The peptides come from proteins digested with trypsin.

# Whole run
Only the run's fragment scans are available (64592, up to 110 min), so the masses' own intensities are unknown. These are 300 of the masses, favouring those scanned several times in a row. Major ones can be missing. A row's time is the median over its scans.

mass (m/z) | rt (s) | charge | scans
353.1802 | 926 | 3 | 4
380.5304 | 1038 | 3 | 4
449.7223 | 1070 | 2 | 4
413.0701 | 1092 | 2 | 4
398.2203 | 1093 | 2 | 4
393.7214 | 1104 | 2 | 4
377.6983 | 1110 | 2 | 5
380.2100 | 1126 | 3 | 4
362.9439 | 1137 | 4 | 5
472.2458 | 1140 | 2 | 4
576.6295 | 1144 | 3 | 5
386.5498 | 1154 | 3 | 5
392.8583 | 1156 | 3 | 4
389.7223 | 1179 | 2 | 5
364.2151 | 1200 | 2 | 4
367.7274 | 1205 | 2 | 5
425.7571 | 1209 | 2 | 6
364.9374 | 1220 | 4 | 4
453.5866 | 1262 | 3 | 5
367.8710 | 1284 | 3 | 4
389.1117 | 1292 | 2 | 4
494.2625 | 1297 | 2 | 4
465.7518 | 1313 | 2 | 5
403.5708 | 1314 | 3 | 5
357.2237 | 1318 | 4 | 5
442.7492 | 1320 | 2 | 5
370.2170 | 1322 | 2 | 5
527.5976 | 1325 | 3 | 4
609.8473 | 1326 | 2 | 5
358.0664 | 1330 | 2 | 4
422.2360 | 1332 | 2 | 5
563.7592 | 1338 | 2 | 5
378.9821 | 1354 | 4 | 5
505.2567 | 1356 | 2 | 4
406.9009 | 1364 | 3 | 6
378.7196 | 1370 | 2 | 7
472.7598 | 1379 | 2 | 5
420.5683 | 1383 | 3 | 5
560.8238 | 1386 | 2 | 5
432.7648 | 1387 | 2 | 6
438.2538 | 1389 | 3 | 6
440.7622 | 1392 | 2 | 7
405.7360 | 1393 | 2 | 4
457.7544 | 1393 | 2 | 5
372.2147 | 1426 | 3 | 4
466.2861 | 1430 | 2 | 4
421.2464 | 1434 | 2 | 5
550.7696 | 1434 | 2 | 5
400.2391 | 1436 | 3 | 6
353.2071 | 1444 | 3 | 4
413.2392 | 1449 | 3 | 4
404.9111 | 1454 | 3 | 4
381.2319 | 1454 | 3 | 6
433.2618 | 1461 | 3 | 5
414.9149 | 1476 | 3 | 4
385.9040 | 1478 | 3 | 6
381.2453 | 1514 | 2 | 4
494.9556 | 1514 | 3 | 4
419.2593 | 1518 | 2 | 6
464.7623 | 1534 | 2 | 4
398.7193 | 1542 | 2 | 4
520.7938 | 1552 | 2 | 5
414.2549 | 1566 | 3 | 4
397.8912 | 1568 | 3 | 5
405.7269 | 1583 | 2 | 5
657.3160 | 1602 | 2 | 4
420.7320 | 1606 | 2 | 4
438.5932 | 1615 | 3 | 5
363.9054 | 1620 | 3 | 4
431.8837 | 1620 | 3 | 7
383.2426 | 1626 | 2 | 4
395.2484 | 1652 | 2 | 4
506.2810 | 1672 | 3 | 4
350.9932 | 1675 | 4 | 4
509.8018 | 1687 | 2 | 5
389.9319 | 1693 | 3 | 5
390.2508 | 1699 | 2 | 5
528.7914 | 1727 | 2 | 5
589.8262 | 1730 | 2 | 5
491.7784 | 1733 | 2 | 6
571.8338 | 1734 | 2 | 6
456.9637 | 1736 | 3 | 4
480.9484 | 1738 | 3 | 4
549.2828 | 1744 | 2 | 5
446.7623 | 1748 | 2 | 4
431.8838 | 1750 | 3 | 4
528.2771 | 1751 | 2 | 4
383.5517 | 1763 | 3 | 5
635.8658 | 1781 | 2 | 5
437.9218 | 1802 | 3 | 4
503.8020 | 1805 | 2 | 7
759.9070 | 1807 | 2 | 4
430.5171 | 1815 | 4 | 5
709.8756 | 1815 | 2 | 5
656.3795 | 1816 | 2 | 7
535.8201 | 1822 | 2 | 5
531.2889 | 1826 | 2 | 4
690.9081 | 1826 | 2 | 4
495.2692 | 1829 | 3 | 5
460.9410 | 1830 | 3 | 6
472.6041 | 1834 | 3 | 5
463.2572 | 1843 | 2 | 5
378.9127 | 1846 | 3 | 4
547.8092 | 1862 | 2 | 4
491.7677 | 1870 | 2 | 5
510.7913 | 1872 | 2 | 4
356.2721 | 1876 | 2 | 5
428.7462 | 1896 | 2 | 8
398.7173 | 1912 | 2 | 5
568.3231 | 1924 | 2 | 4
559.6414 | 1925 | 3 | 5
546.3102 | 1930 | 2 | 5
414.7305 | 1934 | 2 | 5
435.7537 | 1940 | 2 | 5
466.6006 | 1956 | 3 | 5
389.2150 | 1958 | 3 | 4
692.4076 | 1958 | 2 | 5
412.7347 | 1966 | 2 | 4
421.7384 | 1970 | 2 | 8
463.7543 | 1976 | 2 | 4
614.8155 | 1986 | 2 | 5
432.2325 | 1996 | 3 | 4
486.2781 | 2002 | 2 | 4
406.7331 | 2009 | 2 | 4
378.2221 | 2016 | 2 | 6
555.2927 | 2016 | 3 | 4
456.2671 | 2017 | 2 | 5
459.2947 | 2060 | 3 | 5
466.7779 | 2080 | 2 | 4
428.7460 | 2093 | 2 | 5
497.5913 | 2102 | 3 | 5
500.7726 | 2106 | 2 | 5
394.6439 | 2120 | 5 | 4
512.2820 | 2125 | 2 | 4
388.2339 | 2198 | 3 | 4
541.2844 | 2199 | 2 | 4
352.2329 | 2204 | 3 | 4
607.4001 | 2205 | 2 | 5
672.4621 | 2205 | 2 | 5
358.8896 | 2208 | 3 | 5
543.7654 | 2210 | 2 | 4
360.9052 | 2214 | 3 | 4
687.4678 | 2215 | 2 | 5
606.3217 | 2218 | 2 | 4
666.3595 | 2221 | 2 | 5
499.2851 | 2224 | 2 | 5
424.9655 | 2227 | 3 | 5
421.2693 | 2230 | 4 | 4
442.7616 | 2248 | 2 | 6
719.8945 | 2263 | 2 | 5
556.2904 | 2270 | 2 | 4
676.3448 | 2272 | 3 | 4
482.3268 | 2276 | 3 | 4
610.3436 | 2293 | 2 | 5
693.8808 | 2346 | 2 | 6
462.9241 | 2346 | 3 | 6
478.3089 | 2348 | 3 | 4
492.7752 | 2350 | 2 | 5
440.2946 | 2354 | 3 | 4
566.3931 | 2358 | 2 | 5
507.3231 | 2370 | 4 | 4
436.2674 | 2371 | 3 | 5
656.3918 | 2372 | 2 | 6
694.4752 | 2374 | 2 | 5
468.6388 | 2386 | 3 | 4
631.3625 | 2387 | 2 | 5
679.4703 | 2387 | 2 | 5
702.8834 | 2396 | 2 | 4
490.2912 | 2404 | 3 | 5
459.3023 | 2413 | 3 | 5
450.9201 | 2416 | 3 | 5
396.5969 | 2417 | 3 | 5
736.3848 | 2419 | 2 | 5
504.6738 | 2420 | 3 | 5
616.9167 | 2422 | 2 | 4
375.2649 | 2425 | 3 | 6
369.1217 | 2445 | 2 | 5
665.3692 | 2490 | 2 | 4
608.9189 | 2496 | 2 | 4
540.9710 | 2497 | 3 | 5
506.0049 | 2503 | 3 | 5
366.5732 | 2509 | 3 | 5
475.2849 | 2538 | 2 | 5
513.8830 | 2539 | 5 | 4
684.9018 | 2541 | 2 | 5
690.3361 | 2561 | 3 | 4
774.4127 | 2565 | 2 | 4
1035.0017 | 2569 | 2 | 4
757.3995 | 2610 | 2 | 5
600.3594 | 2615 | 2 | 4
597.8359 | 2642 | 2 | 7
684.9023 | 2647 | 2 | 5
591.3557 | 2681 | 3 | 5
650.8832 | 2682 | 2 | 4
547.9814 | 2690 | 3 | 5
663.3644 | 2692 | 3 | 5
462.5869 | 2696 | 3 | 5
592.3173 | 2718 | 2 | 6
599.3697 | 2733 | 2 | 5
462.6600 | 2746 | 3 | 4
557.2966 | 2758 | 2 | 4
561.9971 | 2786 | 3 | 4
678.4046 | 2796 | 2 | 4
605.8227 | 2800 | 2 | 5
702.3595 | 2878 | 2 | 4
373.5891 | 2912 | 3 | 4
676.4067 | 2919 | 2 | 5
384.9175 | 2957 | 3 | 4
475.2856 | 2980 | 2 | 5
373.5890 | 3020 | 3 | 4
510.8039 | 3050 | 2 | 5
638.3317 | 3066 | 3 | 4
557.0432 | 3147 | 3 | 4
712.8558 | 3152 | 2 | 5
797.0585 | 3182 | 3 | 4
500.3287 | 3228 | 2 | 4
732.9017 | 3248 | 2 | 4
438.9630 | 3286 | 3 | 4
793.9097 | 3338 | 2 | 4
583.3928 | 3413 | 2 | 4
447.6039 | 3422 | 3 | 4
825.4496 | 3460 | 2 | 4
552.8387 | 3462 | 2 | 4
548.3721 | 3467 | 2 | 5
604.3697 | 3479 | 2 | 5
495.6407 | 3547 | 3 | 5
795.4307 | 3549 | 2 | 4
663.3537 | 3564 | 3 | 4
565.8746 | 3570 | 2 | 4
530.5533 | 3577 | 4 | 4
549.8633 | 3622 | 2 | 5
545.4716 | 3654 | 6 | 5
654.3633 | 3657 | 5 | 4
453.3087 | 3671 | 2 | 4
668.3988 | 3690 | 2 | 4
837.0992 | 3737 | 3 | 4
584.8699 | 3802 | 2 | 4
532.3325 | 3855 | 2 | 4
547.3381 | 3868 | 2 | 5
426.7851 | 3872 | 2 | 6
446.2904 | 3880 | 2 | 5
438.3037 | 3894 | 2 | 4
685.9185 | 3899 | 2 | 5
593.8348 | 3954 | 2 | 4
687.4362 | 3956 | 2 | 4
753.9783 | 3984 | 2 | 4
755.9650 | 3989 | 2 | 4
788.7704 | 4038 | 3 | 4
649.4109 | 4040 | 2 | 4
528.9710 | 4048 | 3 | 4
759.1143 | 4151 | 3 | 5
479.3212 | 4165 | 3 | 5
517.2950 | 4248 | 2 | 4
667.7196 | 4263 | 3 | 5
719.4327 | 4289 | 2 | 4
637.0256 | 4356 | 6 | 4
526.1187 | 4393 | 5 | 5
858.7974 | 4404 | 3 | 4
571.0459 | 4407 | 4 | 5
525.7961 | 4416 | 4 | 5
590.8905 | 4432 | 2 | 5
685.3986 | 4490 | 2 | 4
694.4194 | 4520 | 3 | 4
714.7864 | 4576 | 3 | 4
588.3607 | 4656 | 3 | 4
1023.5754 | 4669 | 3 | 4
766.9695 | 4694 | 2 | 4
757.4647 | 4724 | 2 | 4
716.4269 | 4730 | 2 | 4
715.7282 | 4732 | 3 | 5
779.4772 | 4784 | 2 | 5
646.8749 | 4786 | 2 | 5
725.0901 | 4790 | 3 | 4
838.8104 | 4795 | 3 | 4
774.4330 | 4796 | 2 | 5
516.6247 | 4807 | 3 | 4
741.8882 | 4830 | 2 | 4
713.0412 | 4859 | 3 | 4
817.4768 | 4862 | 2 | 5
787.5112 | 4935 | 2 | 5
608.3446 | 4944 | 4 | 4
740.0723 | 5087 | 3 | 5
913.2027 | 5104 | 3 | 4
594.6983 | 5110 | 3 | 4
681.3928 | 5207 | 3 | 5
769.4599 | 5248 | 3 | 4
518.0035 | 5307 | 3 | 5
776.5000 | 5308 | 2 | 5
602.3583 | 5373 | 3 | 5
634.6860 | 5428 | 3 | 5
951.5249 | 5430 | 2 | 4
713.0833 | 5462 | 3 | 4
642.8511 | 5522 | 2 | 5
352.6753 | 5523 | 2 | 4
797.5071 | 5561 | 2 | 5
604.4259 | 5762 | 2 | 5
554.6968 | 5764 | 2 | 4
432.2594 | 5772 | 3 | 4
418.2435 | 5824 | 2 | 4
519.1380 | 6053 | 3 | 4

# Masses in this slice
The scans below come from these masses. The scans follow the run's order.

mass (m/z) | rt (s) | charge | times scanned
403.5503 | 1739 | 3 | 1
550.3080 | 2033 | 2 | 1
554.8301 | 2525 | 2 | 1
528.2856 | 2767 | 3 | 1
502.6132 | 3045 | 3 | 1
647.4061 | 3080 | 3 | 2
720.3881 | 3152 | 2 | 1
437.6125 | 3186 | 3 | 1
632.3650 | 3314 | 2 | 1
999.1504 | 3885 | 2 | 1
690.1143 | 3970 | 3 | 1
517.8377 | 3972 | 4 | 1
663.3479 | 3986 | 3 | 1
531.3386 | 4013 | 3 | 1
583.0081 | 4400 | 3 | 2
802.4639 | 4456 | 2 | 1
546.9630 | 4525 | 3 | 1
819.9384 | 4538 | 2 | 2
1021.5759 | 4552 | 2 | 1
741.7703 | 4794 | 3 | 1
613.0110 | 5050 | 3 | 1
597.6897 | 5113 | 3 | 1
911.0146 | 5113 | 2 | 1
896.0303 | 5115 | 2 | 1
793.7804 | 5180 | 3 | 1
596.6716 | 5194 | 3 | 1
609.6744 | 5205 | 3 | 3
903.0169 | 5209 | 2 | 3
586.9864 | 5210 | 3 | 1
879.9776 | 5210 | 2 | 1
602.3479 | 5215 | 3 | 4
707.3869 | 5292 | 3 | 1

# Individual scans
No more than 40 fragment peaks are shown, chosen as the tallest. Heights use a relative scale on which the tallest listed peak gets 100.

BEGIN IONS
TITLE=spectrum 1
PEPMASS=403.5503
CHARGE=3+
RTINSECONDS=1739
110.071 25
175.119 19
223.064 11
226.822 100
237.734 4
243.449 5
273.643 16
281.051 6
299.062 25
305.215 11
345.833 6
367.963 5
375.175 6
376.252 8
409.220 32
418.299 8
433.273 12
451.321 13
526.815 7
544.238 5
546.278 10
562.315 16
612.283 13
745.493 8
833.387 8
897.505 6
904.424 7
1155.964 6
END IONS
Best match: [+304.2071]-AGETHFSR, probability 0.99
Ions assigned: 110.071 = immonium H, 175.119 = y1, 273.643 = y4^2, 305.215 = tag ion, 376.252 = b1, 409.220 = y3, 433.273 = b2, 546.278 = y4, 562.315 = b3, 833.387 = y7

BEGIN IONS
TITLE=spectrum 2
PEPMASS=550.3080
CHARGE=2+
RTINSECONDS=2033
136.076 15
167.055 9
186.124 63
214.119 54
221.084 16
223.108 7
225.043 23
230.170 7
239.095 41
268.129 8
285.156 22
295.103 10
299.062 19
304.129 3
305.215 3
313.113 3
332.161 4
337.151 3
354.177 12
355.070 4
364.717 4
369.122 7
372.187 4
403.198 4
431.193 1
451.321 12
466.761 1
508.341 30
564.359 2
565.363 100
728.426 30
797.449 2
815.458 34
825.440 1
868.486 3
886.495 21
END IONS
Best match: NVASYGGK[+304.2071], probability 0.99
Ions assigned: 136.076 = immonium Y, 186.124 = a2, 214.119 = b2, 268.129 = b3-17, 285.156 = b3, 305.215 = tag ion, 354.177 = b4-18, 364.717 = y4^2, 372.187 = b4, 451.321 = y1, 508.341 = y2, 565.363 = y3, 728.426 = y4, 797.449 = y5-18, 815.458 = y5, 868.486 = y6-18, 886.495 = y6

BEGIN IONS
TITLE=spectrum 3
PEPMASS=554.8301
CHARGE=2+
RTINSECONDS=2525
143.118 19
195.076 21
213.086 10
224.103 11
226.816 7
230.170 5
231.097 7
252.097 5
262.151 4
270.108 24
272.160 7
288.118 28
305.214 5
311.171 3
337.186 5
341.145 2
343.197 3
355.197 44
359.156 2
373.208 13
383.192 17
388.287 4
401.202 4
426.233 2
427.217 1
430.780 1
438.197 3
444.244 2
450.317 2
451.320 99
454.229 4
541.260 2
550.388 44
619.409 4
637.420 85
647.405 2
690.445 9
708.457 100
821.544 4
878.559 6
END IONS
Best match: ETGIASVK[+304.2071], probability 0.99
Ions assigned: 213.086 = b2-18, 231.097 = b2, 270.108 = b3-18, 272.160 = internal TGI, 288.118 = b3, 305.214 = tag ion, 343.197 = internal TGIA, 373.208 = a4, 383.192 = b4-18, 401.202 = b4, 430.780 = y6-18^2, 451.320 = y1, 454.229 = b5-18, 541.260 = b6-18, 550.388 = y2, 619.409 = y3-18, 637.420 = y3, 690.445 = y4-18, 708.457 = y4, 821.544 = y5, 878.559 = y6

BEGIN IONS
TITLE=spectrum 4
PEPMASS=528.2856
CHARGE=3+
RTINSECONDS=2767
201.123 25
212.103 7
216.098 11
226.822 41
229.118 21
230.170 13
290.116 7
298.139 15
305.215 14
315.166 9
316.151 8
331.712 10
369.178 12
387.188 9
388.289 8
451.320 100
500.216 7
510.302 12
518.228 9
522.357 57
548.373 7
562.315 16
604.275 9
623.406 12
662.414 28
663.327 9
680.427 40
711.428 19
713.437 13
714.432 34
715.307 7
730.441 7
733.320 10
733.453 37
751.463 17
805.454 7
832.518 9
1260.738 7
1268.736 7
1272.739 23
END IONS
Best match: VESAMSQVAGTAK[+304.2071], probability 0.99
Ions assigned: 201.123 = a2, 216.098 = internal SQ, 229.118 = b2, 290.116 = internal SAM, 298.139 = b3-18, 305.215 = tag ion, 315.166 = internal SQV, 316.151 = b3, 331.712 = y4-18^2, 369.178 = b4-18, 387.188 = b4, 451.320 = y1, 500.216 = b5-18, 518.228 = b5, 522.357 = y2, 623.406 = y3, 662.414 = y4-18, 680.427 = y4, 715.307 = b7-18, 733.320 = b7, 733.453 = y5-18, 751.463 = y5, 832.518 = y6-18

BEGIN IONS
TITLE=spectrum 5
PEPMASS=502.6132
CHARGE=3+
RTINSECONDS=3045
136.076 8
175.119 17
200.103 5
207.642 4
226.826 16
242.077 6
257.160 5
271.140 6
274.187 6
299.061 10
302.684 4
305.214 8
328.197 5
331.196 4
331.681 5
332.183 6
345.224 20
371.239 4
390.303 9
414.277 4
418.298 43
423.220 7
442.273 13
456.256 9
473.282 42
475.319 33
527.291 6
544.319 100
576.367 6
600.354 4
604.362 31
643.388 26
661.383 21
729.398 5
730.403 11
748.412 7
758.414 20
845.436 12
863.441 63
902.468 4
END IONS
Best match: [+304.2071]-IGEGSDVAQAVR, probability 0.99
Ions assigned: 175.119 = y1, 200.103 = internal AQ, 257.160 = y2-17, 271.140 = internal AQA, 274.187 = y2, 305.214 = tag ion, 328.197 = y3-17, 345.224 = y3, 390.303 = a1, 418.298 = b1, 456.256 = y4-17, 473.282 = y4, 475.319 = b2, 527.291 = y5-17, 544.319 = y5, 576.367 = a3, 604.362 = b3, 643.388 = y6, 661.383 = b4, 730.403 = b5-18, 748.412 = b5, 758.414 = y7, 863.441 = b6, 902.468 = y9

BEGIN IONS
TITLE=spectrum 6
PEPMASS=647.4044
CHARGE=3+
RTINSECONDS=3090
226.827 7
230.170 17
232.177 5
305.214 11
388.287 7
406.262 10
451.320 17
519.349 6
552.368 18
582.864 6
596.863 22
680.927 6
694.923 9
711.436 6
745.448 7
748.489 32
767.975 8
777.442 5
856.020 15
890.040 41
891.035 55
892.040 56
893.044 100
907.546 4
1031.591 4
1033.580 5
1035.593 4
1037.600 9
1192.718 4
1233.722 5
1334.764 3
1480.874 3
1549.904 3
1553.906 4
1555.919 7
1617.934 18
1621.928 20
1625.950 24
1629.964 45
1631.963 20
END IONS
Best match: [+304.2071]-TLSN[-17.0265]GK[+304.2071]PVTK[+304.2071], probability 0.70
Ions assigned: 305.214 = tag ion, 406.262 = b1, 451.320 = y1, 519.349 = b2, 552.368 = y2, 596.863 = b6^2, 694.923 = b8^2, 711.436 = y8^2, 745.448 = b9^2, 748.489 = y4, 767.975 = y9^2, 1192.718 = b6

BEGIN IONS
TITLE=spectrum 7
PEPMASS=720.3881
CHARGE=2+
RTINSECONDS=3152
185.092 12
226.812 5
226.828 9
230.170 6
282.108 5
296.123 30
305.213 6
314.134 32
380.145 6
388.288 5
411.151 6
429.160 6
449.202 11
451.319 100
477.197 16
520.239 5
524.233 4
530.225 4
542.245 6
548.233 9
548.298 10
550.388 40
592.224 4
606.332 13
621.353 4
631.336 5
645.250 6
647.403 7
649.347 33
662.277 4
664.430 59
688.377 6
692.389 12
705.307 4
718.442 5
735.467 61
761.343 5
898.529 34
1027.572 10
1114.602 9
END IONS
Best match: LDPSEYANVK[+304.2071], probability 0.99
Ions assigned: 185.092 = internal PS, 296.123 = internal PSE-18, 305.213 = tag ion, 314.134 = internal PSE, 380.145 = internal SEY, 429.160 = internal DPSE, 451.319 = y1, 477.197 = internal PSEY, 524.233 = b5-18, 542.245 = b5, 548.233 = internal PSEYA, 550.388 = y2, 606.332 = y8^2, 647.403 = y3-17, 662.277 = internal PSEYAN, 664.430 = y3, 705.307 = b6, 718.442 = y4-17, 735.467 = y4, 898.529 = y5, 1027.572 = y6, 1114.602 = y7

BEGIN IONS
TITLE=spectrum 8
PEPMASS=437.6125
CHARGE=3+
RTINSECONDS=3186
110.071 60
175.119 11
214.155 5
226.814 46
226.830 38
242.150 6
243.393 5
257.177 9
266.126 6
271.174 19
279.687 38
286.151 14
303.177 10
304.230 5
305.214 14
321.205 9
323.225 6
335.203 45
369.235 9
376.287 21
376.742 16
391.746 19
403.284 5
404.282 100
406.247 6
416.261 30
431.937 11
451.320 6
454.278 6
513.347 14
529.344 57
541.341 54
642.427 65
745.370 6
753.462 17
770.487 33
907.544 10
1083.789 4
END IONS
Best match: [+304.2071]-VHQLLLQR, probability 0.99
Ions assigned: 110.071 = immonium H, 175.119 = y1, 214.155 = internal QL-28, 242.150 = internal QL, 266.126 = internal HQ, 271.174 = b2^2, 286.151 = y2-17, 303.177 = y2, 305.214 = tag ion, 335.203 = b3^2, 376.287 = a1, 391.746 = b4^2, 404.282 = b1, 416.261 = y3, 431.937 = precursor-17^3, 454.278 = y7^2, 513.347 = a2, 529.344 = y4, 541.341 = b2, 642.427 = y5, 753.462 = y6-17, 770.487 = y6, 907.544 = y7

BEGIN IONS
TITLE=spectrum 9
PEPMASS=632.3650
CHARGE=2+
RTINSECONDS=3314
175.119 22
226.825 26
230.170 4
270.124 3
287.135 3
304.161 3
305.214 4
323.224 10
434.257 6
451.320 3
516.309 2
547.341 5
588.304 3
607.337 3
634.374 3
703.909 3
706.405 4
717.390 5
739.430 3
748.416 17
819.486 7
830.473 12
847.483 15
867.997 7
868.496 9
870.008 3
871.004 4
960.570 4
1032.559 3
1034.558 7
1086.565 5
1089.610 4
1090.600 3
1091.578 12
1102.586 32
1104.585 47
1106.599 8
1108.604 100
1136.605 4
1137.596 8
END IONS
Best match: [+304.2071]-ELSNVIER, probability 0.99
Ions assigned: 175.119 = y1, 287.135 = y2-17, 304.161 = y2, 305.214 = tag ion, 434.257 = b1, 516.309 = y4, 547.341 = b2, 634.374 = b3, 717.390 = y6, 748.416 = b4, 819.486 = a5, 830.473 = y7, 847.483 = b5, 960.570 = b6, 1089.610 = b7

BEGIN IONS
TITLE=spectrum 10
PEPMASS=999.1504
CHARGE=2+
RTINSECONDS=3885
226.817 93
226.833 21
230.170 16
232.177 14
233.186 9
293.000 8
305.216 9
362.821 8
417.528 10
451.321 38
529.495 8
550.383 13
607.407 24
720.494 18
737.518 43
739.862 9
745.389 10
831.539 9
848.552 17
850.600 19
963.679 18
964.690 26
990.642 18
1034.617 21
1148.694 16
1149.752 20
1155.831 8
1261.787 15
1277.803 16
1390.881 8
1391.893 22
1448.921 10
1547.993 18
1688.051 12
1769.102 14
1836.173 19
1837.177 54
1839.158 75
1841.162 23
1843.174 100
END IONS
Best match: [+304.2071]-K[+304.2071]IIGEQLGVK[+304.2071], probability 0.99
Ions assigned: 305.216 = tag ion, 451.321 = y1, 550.383 = y2, 607.407 = y3, 720.494 = y4, 737.518 = b1, 831.539 = y5-17, 848.552 = y5, 850.600 = b2, 963.679 = b3, 990.642 = precursor-17^2, 1034.617 = y7, 1149.752 = b5, 1277.803 = b6, 1390.881 = b7

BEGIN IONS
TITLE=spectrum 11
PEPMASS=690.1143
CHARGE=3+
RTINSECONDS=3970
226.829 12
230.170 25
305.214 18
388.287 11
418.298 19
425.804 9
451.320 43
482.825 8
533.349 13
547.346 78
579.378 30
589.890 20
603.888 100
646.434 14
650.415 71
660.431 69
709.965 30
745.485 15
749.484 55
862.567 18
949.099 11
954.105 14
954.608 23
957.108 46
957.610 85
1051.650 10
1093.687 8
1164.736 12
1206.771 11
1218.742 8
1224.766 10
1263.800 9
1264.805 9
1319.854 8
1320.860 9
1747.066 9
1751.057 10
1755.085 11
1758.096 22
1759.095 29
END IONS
Best match: [+304.2071]-LK[+304.2071]NELIVAQK[+304.2071], probability 0.99
Ions assigned: 305.214 = tag ion, 418.298 = b1, 425.804 = b2^2, 451.320 = y1, 482.825 = b3^2, 547.346 = b4^2, 579.378 = y2, 603.888 = b5^2, 650.415 = y3, 660.431 = b6^2, 709.965 = b7^2, 745.485 = b8^2, 749.484 = y4, 862.567 = y5, 1093.687 = b4, 1206.771 = b5, 1218.742 = y8, 1319.854 = b6, 1320.860 = b6 13C

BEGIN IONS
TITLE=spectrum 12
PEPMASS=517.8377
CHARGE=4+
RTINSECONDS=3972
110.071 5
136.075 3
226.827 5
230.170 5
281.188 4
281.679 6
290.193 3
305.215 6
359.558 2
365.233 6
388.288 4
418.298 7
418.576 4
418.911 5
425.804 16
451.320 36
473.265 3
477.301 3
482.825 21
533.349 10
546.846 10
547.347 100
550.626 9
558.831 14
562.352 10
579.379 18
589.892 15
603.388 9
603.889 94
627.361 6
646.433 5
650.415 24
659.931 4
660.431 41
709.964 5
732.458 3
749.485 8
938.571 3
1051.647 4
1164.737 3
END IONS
The same neutral mass as scan 11, in a different charge state and at about the same time. Shared peaks include scan 11's b4^2, b5^2, b6^2, b7^2, y1, y2, y3 and y4.
Best match: [+304.2071]-LK[+304.2071]NELIVAQK[+304.2071], probability 0.99
Ions assigned: 281.679 = y2-17^2, 290.193 = y2^2, 305.215 = tag ion, 418.298 = b1, 425.804 = b2^2, 451.320 = y1, 482.825 = b3^2, 547.347 = b4^2, 562.352 = y2-17, 579.379 = y2, 603.889 = b5^2, 650.415 = y3, 660.431 = b6^2, 709.964 = b7^2, 732.458 = y4-17, 749.485 = y4

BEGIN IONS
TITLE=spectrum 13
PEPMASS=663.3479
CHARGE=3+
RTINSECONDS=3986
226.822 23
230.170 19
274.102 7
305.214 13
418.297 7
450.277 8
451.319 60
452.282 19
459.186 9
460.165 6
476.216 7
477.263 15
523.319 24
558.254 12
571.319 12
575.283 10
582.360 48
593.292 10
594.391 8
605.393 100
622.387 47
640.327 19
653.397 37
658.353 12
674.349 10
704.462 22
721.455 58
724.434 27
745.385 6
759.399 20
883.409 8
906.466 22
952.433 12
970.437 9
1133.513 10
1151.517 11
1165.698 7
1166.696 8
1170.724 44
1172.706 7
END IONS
Best match: QYTTVVADTGDIAAMK[+304.2071], probability 0.90
Ions assigned: 274.102 = internal DTG, 305.214 = tag ion, 451.319 = y1, 476.216 = b4-18, 575.283 = b5-18, 582.360 = y2, 593.292 = b5, 640.327 = y10-17^2, 653.397 = y3, 674.349 = b6-18, 724.434 = y4, 745.385 = b7-18, 1133.513 = b11-18, 1151.517 = b11

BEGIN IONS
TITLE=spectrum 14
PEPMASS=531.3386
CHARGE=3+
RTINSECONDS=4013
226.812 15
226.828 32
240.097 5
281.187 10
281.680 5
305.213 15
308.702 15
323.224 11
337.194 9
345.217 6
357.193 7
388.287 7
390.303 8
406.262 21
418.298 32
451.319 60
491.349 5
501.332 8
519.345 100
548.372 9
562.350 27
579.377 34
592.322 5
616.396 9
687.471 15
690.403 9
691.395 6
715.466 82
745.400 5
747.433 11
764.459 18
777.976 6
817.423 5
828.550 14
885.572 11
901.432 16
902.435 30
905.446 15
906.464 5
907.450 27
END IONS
Best match: [+304.2071]-TLPVLGQQK[+304.2071], probability 0.99
Ions assigned: 281.680 = y2-17^2, 305.213 = tag ion, 406.262 = b1, 451.319 = y1, 491.349 = a2, 501.332 = b2-18, 519.345 = b2, 562.350 = y2-17, 579.377 = y2, 616.396 = b3, 687.471 = a4, 690.403 = y3-17, 715.466 = b4, 747.433 = y4-17, 764.459 = y4, 828.550 = b5, 885.572 = b6

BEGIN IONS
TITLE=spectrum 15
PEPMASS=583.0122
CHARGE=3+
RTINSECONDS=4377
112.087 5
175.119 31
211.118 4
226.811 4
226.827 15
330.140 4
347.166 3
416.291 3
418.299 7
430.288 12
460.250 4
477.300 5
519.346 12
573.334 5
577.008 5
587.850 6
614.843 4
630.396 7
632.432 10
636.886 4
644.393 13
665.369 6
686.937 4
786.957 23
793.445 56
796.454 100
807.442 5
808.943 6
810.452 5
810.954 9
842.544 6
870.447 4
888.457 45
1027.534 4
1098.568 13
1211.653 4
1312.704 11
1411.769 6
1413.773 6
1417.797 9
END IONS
Best match: [+304.2071]-LTIARPSMLLGDR, probability 0.99
Ions assigned: 112.087 = immonium R-17, 175.119 = y1, 330.140 = y3-17, 347.166 = y3, 418.299 = b1, 430.288 = b5^2, 460.250 = y4, 519.346 = b2, 573.334 = y5, 577.008 = precursor-18^3, 587.850 = b8^2, 614.843 = y11^2, 632.432 = b3, 644.393 = b9^2, 665.369 = y12^2, 786.957 = b12^2, 842.544 = b5-17, 870.447 = y8-18, 888.457 = y8, 1027.534 = y9-17, 1098.568 = y10-17, 1211.653 = y11-17, 1312.704 = y12-17

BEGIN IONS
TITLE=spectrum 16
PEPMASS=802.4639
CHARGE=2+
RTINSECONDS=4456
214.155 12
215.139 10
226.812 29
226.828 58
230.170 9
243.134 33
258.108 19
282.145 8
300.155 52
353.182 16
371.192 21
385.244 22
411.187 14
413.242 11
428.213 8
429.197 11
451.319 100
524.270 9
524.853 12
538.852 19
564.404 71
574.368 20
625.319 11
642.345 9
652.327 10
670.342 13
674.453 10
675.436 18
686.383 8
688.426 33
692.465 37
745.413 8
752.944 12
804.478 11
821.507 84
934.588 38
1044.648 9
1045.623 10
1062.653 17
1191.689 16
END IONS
Best match: LEGLEQIEQLK[+304.2071], probability 0.99
Ions assigned: 215.139 = a2, 243.134 = b2, 258.108 = internal EQ, 282.145 = b3-18, 300.155 = b3, 353.182 = internal LEQ-18, 371.192 = internal LEQ, 385.244 = a4, 413.242 = b4, 428.213 = internal GLEQ, 429.197 = internal EGLE, 451.319 = y1, 524.270 = b5-18, 564.404 = y2, 642.345 = a6, 652.327 = b6-18, 670.342 = b6, 674.453 = y3-18, 675.436 = y3-17, 692.465 = y3, 804.478 = y4-17, 821.507 = y4, 934.588 = y5, 1044.648 = y6-18, 1045.623 = y6-17, 1062.653 = y6, 1191.689 = y7

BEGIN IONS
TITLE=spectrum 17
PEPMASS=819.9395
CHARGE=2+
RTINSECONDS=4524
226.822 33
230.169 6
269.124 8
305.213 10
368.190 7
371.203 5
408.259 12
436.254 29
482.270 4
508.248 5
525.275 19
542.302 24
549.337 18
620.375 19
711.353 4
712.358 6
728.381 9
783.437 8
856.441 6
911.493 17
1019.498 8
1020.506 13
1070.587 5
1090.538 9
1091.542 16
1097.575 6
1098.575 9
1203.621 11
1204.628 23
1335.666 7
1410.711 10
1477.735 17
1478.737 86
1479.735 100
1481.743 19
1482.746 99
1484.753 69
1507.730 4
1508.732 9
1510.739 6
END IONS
Best match: [+304.2071]-MLAYQWPGNVR, probability 0.99
Ions assigned: 269.124 = internal PGN, 305.213 = tag ion, 368.190 = internal PGNV, 371.203 = y3-17, 408.259 = a1, 436.254 = b1, 525.275 = y5-17, 542.302 = y5, 549.337 = b2, 620.375 = b3, 711.353 = y6-17, 728.381 = y6, 783.437 = b4, 856.441 = y7, 911.493 = b5, 1019.498 = y8, 1090.538 = y9, 1097.575 = b6, 1203.621 = y10

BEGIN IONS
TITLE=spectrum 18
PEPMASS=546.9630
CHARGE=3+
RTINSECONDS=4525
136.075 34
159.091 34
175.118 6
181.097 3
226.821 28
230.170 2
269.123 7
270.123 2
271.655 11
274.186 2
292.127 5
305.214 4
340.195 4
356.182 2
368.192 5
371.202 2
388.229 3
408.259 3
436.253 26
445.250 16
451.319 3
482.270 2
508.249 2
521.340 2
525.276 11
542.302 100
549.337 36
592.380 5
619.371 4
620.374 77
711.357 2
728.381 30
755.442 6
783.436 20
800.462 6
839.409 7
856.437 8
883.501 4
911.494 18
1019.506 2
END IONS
The same neutral mass as scan 17, at another charge and at about the same time. Recurring here: that scan's b2, b3, b4, b5, y5, y6, y7 and y8.
Best match: [+304.2071]-MLAYQWPGNVR, probability 0.99
Ions assigned: 136.075 = immonium Y, 159.091 = immonium W, 175.118 = y1, 269.123 = internal PGN, 271.655 = y5^2, 274.186 = y2, 292.127 = internal YQ, 305.214 = tag ion, 356.182 = y6-17^2, 368.192 = internal PGNV, 371.202 = y3-17, 388.229 = y3, 408.259 = a1, 436.253 = b1, 445.250 = y4, 521.340 = a2, 525.276 = y5-17, 542.302 = y5, 549.337 = b2, 592.380 = a3, 620.374 = b3, 711.357 = y6-17, 728.381 = y6, 755.442 = a4, 783.436 = b4, 839.409 = y7-17, 856.437 = y7, 883.501 = a5, 911.494 = b5, 1019.506 = y8

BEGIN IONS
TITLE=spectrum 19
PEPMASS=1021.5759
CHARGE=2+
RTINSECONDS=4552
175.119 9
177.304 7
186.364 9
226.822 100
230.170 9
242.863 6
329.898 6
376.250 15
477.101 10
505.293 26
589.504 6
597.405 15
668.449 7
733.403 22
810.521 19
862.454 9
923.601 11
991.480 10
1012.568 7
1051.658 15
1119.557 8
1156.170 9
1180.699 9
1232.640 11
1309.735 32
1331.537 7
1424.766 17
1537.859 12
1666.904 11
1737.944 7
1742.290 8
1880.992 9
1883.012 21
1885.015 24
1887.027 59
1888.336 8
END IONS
Best match: [+304.2071]-AEIDEEQLAAAPVIIR, probability 0.99
Ions assigned: 175.119 = y1, 376.250 = b1, 505.293 = b2, 597.405 = y5, 668.449 = y6, 733.403 = b4, 810.521 = y8, 862.454 = b5, 923.601 = y9, 991.480 = b6, 1012.568 = precursor-18^2, 1051.658 = y10, 1119.557 = b7, 1180.699 = y11, 1232.640 = b8, 1309.735 = y12, 1424.766 = y13, 1537.859 = y14, 1666.904 = y15, 1737.944 = b14-17

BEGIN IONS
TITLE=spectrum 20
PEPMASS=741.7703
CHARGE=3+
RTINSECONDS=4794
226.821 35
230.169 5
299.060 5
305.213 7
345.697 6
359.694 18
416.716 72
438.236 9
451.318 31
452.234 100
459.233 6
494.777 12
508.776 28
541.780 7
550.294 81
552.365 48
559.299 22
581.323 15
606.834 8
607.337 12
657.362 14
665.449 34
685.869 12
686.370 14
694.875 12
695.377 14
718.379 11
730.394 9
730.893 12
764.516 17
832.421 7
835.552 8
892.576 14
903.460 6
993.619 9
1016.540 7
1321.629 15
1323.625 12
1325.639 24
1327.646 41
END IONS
Best match: [+304.2071]-EFHNALTLTGAVLTK[+304.2071], probability 0.99
Ions assigned: 305.213 = tag ion, 359.694 = b3^2, 416.716 = b4^2, 451.318 = y1, 452.234 = b5^2, 508.776 = b6^2, 550.294 = b7-18^2, 552.365 = y2, 559.299 = b7^2, 581.323 = b2, 606.834 = b8-18^2, 657.362 = b9-18^2, 665.449 = y3, 685.869 = b10-18^2, 686.370 = b10-18^2 13C, 694.875 = b10^2, 695.377 = b10^2 13C, 718.379 = b3, 730.394 = b11^2, 730.893 = b11^2 13C, 764.516 = y4, 832.421 = b4, 835.552 = y5, 892.576 = y6, 903.460 = b5, 993.619 = y7, 1016.540 = b6

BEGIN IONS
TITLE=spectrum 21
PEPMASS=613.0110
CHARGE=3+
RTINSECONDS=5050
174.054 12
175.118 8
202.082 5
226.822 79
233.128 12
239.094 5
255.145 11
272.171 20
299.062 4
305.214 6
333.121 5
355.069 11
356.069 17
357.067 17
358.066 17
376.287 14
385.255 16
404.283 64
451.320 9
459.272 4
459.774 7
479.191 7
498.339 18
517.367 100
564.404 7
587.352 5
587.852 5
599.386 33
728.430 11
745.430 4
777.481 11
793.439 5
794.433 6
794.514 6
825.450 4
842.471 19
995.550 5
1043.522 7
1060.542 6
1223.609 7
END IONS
Best match: [+304.2071]-VIPYW[+31.9898]NETILPR, probability 0.90
Ions assigned: 175.118 = y1, 255.145 = y2-17, 272.171 = y2, 305.214 = tag ion, 333.121 = internal W[+31.9898]N, 376.287 = a1, 385.255 = y3, 404.283 = b1, 479.191 = internal PYW[+31.9898], 498.339 = y4, 517.367 = b2, 599.386 = y5, 728.430 = y6, 777.481 = b4, 825.450 = y7-17, 842.471 = y7, 995.550 = b5, 1043.522 = y8-17, 1060.542 = y8, 1223.609 = y9

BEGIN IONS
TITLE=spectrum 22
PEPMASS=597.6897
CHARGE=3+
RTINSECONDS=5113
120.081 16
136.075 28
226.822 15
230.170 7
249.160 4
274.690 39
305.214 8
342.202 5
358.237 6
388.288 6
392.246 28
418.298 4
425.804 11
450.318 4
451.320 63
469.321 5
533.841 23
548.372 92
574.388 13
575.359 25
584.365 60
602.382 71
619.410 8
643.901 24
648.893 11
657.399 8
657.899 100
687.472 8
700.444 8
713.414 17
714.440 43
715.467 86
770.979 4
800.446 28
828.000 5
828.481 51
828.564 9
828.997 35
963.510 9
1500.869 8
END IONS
Best match: [+304.2071]-SPILLYSDFK[+304.2071], probability 0.99
Ions assigned: 120.081 = immonium F, 136.075 = immonium Y, 305.214 = tag ion, 392.246 = b1, 451.320 = y1, 574.388 = a3, 602.382 = b3, 687.472 = a4, 713.414 = y3, 715.467 = b4, 800.446 = y4, 963.510 = y5

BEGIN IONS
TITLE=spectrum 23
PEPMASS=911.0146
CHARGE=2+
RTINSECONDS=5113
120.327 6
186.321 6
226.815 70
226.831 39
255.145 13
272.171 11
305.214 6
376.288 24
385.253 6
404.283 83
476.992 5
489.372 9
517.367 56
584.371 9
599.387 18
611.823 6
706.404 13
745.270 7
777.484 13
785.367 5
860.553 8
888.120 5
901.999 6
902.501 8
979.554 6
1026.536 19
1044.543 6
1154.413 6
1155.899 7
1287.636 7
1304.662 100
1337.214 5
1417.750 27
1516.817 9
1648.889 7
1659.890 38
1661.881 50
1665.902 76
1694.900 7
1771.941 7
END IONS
Against scan 21, this peptide measures about 16.00 Da lighter. Shared peaks include scan 21's b1, b2, b4, y2, y3 and y5. Shifted by that mass: that scan's b5 to 979.554, y8 to 1044.543.
Best match: [+304.2071]-VIPYW[+15.9949]NETILPR, probability 0.90
Ions assigned: 255.145 = y2-17, 272.171 = y2, 305.214 = tag ion, 376.288 = a1, 385.253 = y3, 404.283 = b1, 489.372 = a2, 517.367 = b2, 599.387 = y5, 777.484 = b4, 901.999 = precursor-18^2, 902.501 = precursor-17^2, 979.554 = b5, 1026.536 = y8-18, 1044.543 = y8, 1287.636 = y10-17, 1304.662 = y10, 1417.750 = y11

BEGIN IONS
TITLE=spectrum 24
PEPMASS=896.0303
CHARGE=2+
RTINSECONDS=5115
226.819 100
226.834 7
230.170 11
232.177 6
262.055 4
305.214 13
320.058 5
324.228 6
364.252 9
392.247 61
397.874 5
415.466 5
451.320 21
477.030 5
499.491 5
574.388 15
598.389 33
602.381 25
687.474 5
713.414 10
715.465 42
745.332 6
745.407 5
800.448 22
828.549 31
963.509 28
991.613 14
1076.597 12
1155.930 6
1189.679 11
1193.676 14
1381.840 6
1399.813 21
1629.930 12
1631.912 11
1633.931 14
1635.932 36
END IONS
Same neutral mass as scan 22, at another charge and at about the same time. The peaks in common include that scan's b1, b3, b4, y1, y3, y4 and y5.
Best match: [+304.2071]-SPILLYSDFK[+304.2071], probability 0.99
Ions assigned: 305.214 = tag ion, 324.228 = internal PIL, 364.252 = a1, 392.247 = b1, 451.320 = y1, 574.388 = a3, 598.389 = y2, 602.381 = b3, 687.474 = a4, 713.414 = y3, 715.465 = b4, 800.448 = y4, 828.549 = b5, 963.509 = y5, 991.613 = b6, 1076.597 = y6, 1189.679 = y7, 1193.676 = b8, 1399.813 = y9

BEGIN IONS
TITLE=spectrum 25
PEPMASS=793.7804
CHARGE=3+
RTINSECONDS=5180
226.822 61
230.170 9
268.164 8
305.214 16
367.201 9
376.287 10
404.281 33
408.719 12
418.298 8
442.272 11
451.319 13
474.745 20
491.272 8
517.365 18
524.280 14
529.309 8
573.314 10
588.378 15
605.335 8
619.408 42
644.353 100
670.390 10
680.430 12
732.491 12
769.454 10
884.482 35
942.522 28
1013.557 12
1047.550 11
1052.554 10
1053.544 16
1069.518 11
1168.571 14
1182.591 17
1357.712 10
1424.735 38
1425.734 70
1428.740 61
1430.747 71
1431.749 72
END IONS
Best match: [+304.2071]-FAFVDPASTSGYVLPAK[+304.2071] via the M+1 peak, probability 0.90
Ions assigned: 305.214 = tag ion, 451.319 = y1, 619.408 = y3, 670.390 = b3, 732.491 = y4, 769.454 = b4, 884.482 = b5

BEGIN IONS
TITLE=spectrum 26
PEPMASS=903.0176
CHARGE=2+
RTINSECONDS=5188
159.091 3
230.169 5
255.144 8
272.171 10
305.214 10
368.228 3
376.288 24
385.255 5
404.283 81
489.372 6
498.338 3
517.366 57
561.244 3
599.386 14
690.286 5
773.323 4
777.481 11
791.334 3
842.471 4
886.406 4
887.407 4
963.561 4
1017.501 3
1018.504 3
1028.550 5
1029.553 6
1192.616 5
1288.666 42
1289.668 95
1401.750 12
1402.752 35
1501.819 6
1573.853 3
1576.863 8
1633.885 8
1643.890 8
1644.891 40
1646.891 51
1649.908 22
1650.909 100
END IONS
Relative to scan 23, this peptide measures about 15.99 Da lighter. The peaks in common include scan 23's b1, b2, b4, y2, y3 and y5. Shifted by that mass: that scan's b5 to 963.561, y8 to 1028.550, y10 to 1288.666, y11 to 1401.750.
Best match: [+304.2071]-VIPYWNETILPR, probability 0.99
Ions assigned: 159.091 = immonium W, 255.144 = y2-17, 272.171 = y2, 305.214 = tag ion, 368.228 = y3-17, 376.288 = a1, 385.255 = y3, 404.283 = b1, 489.372 = a2, 498.338 = y4, 517.366 = b2, 561.244 = internal PYWN, 599.386 = y5, 690.286 = internal PYWNE, 777.481 = b4, 791.334 = internal PYWNET, 842.471 = y7, 963.561 = b5, 1028.550 = y8, 1029.553 = y8 13C, 1288.666 = y10, 1401.750 = y11

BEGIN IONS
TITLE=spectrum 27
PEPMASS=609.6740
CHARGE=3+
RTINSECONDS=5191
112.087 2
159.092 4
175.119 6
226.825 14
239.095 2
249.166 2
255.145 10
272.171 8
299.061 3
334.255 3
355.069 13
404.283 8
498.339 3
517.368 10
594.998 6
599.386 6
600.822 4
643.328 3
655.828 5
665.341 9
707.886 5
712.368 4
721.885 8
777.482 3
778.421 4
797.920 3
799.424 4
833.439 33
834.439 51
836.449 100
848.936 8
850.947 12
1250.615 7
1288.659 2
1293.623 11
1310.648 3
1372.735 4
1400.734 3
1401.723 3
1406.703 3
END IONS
Relative to scan 26, this peptide measures about 21.98 Da heavier. The peaks in common include that scan's b1, b2, b4, y2, y4 and y5. Shifted by that mass: that scan's y10 to 1310.648.
Best match: [+304.2071]-VIPYWNETILPR plus a sodium ion in place of a proton (+21.982 Da), site not determined, probability 0.90
Ions assigned: 112.087 = immonium R-17, 159.092 = immonium W, 175.119 = y1, 255.145 = y2-17, 272.171 = y2, 404.283 = b1, 498.339 = y4, 517.368 = b2, 599.386 = y5, 655.828 = y10^2, 712.368 = y11^2, 777.482 = b4, 1293.623 = y10-17, 1310.648 = y10, 1406.703 = y11-17

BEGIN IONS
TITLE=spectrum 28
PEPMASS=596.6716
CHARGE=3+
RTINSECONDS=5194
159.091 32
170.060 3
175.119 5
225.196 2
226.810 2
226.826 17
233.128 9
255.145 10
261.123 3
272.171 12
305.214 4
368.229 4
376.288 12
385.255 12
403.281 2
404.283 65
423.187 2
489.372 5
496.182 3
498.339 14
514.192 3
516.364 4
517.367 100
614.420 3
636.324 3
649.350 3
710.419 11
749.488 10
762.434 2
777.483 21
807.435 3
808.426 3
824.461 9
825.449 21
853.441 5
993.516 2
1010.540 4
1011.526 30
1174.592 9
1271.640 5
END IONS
Compared with scan 26, the neutral mass is about 17.03 Da lighter. Recurring here: scan 26's b1, b2, b4, y2, y3 and y4. Moved by the same mass: scan 26's y7 to 825.449, y8 to 1011.526, y10 to 1271.640.
Best match: [+304.2071]-VIPYWN[-17.0265]ETILPR, probability 0.75
Ions assigned: 159.091 = immonium W, 175.119 = y1, 233.128 = internal PY-28, 255.145 = y2-17, 261.123 = internal PY, 272.171 = y2, 305.214 = tag ion, 368.229 = y3-17, 376.288 = a1, 385.255 = y3, 404.283 = b1, 489.372 = a2, 498.339 = y4, 514.192 = internal WN[-17.0265]ET, 517.367 = b2, 614.420 = b3, 636.324 = y10^2, 710.419 = y6-18, 749.488 = a4, 777.483 = b4, 807.435 = y7-18, 808.426 = y7-17, 825.449 = y7, 993.516 = y8-18, 1011.526 = y8, 1174.592 = y9, 1271.640 = y10

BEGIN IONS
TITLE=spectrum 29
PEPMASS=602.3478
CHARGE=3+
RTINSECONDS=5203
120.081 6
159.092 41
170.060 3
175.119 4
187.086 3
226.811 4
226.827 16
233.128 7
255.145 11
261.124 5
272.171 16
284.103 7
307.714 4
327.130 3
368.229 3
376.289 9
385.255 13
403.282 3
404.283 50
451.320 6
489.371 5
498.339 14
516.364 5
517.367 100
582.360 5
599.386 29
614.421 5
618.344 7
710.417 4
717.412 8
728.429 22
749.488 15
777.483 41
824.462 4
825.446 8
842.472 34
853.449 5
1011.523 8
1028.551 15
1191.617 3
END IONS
The same neutral mass as scan 26, in a different charge state and at about the same time. Shared peaks include scan 26's b2, b4, y2, y3, y4, y5, y7 and y8.
Best match: [+304.2071]-VIPYWNETILPR, probability 0.99
Ions assigned: 159.092 = immonium W, 175.119 = y1, 233.128 = internal PY-28, 255.145 = y2-17, 261.124 = internal PY, 272.171 = y2, 368.229 = y3-17, 376.289 = a1, 385.255 = y3, 404.283 = b1, 489.371 = a2, 498.339 = y4, 517.367 = b2, 582.360 = y5-17, 599.386 = y5, 614.421 = b3, 710.417 = y6-18, 728.429 = y6, 749.488 = a4, 777.483 = b4, 824.462 = y7-18, 825.446 = y7-17, 842.472 = y7, 1011.523 = y8-17, 1028.551 = y8, 1191.617 = y9

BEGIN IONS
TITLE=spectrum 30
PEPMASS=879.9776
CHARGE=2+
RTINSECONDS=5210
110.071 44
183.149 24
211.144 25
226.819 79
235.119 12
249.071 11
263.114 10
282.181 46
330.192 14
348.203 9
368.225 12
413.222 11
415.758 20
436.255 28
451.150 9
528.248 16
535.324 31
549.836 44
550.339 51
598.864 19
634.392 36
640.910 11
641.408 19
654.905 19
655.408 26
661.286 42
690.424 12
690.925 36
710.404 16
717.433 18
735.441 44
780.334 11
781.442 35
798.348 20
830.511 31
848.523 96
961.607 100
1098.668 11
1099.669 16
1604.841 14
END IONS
Best match: [+304.2071]-MVVTLIHPIAMDD, probability 0.99
Ions assigned: 110.071 = immonium H, 183.149 = internal PI-28, 211.144 = internal PI, 235.119 = internal HP, 249.071 = y2, 282.181 = internal PIA, 348.203 = internal IHP, 413.222 = internal PIAM, 436.255 = b1, 451.150 = y4, 528.248 = internal PIAMD, 535.324 = b2, 549.836 = b7^2, 550.339 = b7^2 13C, 634.392 = b3, 654.905 = b9^2, 655.408 = b9^2 13C, 661.286 = y6, 690.424 = b10^2, 717.433 = b4-18, 735.441 = b4, 780.334 = y7-18, 798.348 = y7, 830.511 = b5-18, 848.523 = b5, 961.607 = b6, 1098.668 = b7

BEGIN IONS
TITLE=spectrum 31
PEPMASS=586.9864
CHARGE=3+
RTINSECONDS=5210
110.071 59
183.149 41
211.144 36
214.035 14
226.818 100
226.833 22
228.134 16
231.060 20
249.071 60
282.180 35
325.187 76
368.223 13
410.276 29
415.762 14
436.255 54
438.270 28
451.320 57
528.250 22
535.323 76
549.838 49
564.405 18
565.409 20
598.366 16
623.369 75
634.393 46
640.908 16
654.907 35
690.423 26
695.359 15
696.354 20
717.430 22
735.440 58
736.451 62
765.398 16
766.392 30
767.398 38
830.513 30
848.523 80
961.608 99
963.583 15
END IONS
The same neutral mass as scan 30, at another charge and at about the same time. The peaks in common include that scan's b3, b4, b5, b6, b7^2, b9^2, b10^2 and y2.
Best match: [+304.2071]-MVVTLIHPIAMDD, probability 0.99
Ions assigned: 110.071 = immonium H, 183.149 = internal PI-28, 211.144 = internal PI, 231.060 = y2-18, 249.071 = y2, 282.180 = internal PIA, 436.255 = b1, 528.250 = internal PIAMD, 535.323 = b2, 549.838 = b7^2, 598.366 = b8^2, 634.393 = b3, 654.907 = b9^2, 690.423 = b10^2, 717.430 = b4-18, 735.440 = b4, 830.513 = b5-18, 848.523 = b5, 961.608 = b6

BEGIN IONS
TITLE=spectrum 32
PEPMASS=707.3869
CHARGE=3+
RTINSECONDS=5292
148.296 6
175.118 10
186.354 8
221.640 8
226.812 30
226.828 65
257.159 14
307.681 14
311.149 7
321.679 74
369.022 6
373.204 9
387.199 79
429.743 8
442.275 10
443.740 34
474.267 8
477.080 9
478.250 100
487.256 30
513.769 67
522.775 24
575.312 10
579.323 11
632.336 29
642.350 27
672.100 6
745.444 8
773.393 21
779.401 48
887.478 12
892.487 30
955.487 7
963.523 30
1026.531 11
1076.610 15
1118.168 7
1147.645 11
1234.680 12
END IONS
Best match: [+304.2071]-HAEMLSALALFGTGLER, probability 0.99
Ions assigned: 175.118 = y1, 221.640 = b1^2, 257.159 = b2^2, 321.679 = b3^2, 387.199 = b4^2, 442.275 = b1, 443.740 = b5^2, 474.267 = y4, 478.250 = b6-18^2, 487.256 = b6^2, 513.769 = b7-18^2, 522.775 = b7^2, 575.312 = y5, 579.323 = b8^2, 632.336 = y6, 642.350 = b3, 773.393 = b4, 779.401 = y7, 892.487 = y8, 955.487 = b6-18, 963.523 = y9, 1026.531 = b7-18, 1076.610 = y10, 1147.645 = y11, 1234.680 = y12

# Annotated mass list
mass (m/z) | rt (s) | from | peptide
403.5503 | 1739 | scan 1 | [+304.2071]-AGETHFSR
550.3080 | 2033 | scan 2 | NVASYGGK[+304.2071]
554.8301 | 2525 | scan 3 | ETGIASVK[+304.2071]
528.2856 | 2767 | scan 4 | VESAMSQVAGTAK[+304.2071]
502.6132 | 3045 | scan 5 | [+304.2071]-IGEGSDVAQAVR
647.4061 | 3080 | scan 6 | [+304.2071]-TLSN[-17.0265]GK[+304.2071]PVTK[+304.2071] (uncertain)
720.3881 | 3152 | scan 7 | LDPSEYANVK[+304.2071]
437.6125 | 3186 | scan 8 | [+304.2071]-VHQLLLQR
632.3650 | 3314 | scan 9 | [+304.2071]-ELSNVIER
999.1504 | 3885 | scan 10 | [+304.2071]-K[+304.2071]IIGEQLGVK[+304.2071]
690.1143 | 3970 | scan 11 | [+304.2071]-LK[+304.2071]NELIVAQK[+304.2071]
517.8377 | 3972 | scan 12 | [+304.2071]-LK[+304.2071]NELIVAQK[+304.2071]
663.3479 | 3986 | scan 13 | QYTTVVADTGDIAAMK[+304.2071]
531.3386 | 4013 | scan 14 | [+304.2071]-TLPVLGQQK[+304.2071]
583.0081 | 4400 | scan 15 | [+304.2071]-LTIARPSMLLGDR
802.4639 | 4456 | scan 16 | LEGLEQIEQLK[+304.2071]
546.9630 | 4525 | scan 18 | [+304.2071]-MLAYQWPGNVR
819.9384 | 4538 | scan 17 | [+304.2071]-MLAYQWPGNVR
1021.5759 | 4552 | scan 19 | [+304.2071]-AEIDEEQLAAAPVIIR
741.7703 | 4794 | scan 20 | [+304.2071]-EFHNALTLTGAVLTK[+304.2071]
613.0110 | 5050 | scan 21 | [+304.2071]-VIPYW[+31.9898]NETILPR
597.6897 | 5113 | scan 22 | [+304.2071]-SPILLYSDFK[+304.2071]
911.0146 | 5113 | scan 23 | [+304.2071]-VIPYW[+15.9949]NETILPR
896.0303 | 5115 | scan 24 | [+304.2071]-SPILLYSDFK[+304.2071]
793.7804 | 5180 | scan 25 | [+304.2071]-FAFVDPASTSGYVLPAK[+304.2071] via the M+1 peak
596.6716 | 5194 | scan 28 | [+304.2071]-VIPYWN[-17.0265]ETILPR (uncertain)
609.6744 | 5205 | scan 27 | [+304.2071]-VIPYWNETILPR + a sodium ion in place of a proton (+21.982 Da) (site open)
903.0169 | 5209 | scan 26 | [+304.2071]-VIPYWNETILPR
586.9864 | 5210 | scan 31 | [+304.2071]-MVVTLIHPIAMDD
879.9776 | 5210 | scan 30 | [+304.2071]-MVVTLIHPIAMDD
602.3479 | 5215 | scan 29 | [+304.2071]-VIPYWNETILPR
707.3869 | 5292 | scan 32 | [+304.2071]-HAEMLSALALFGTGLER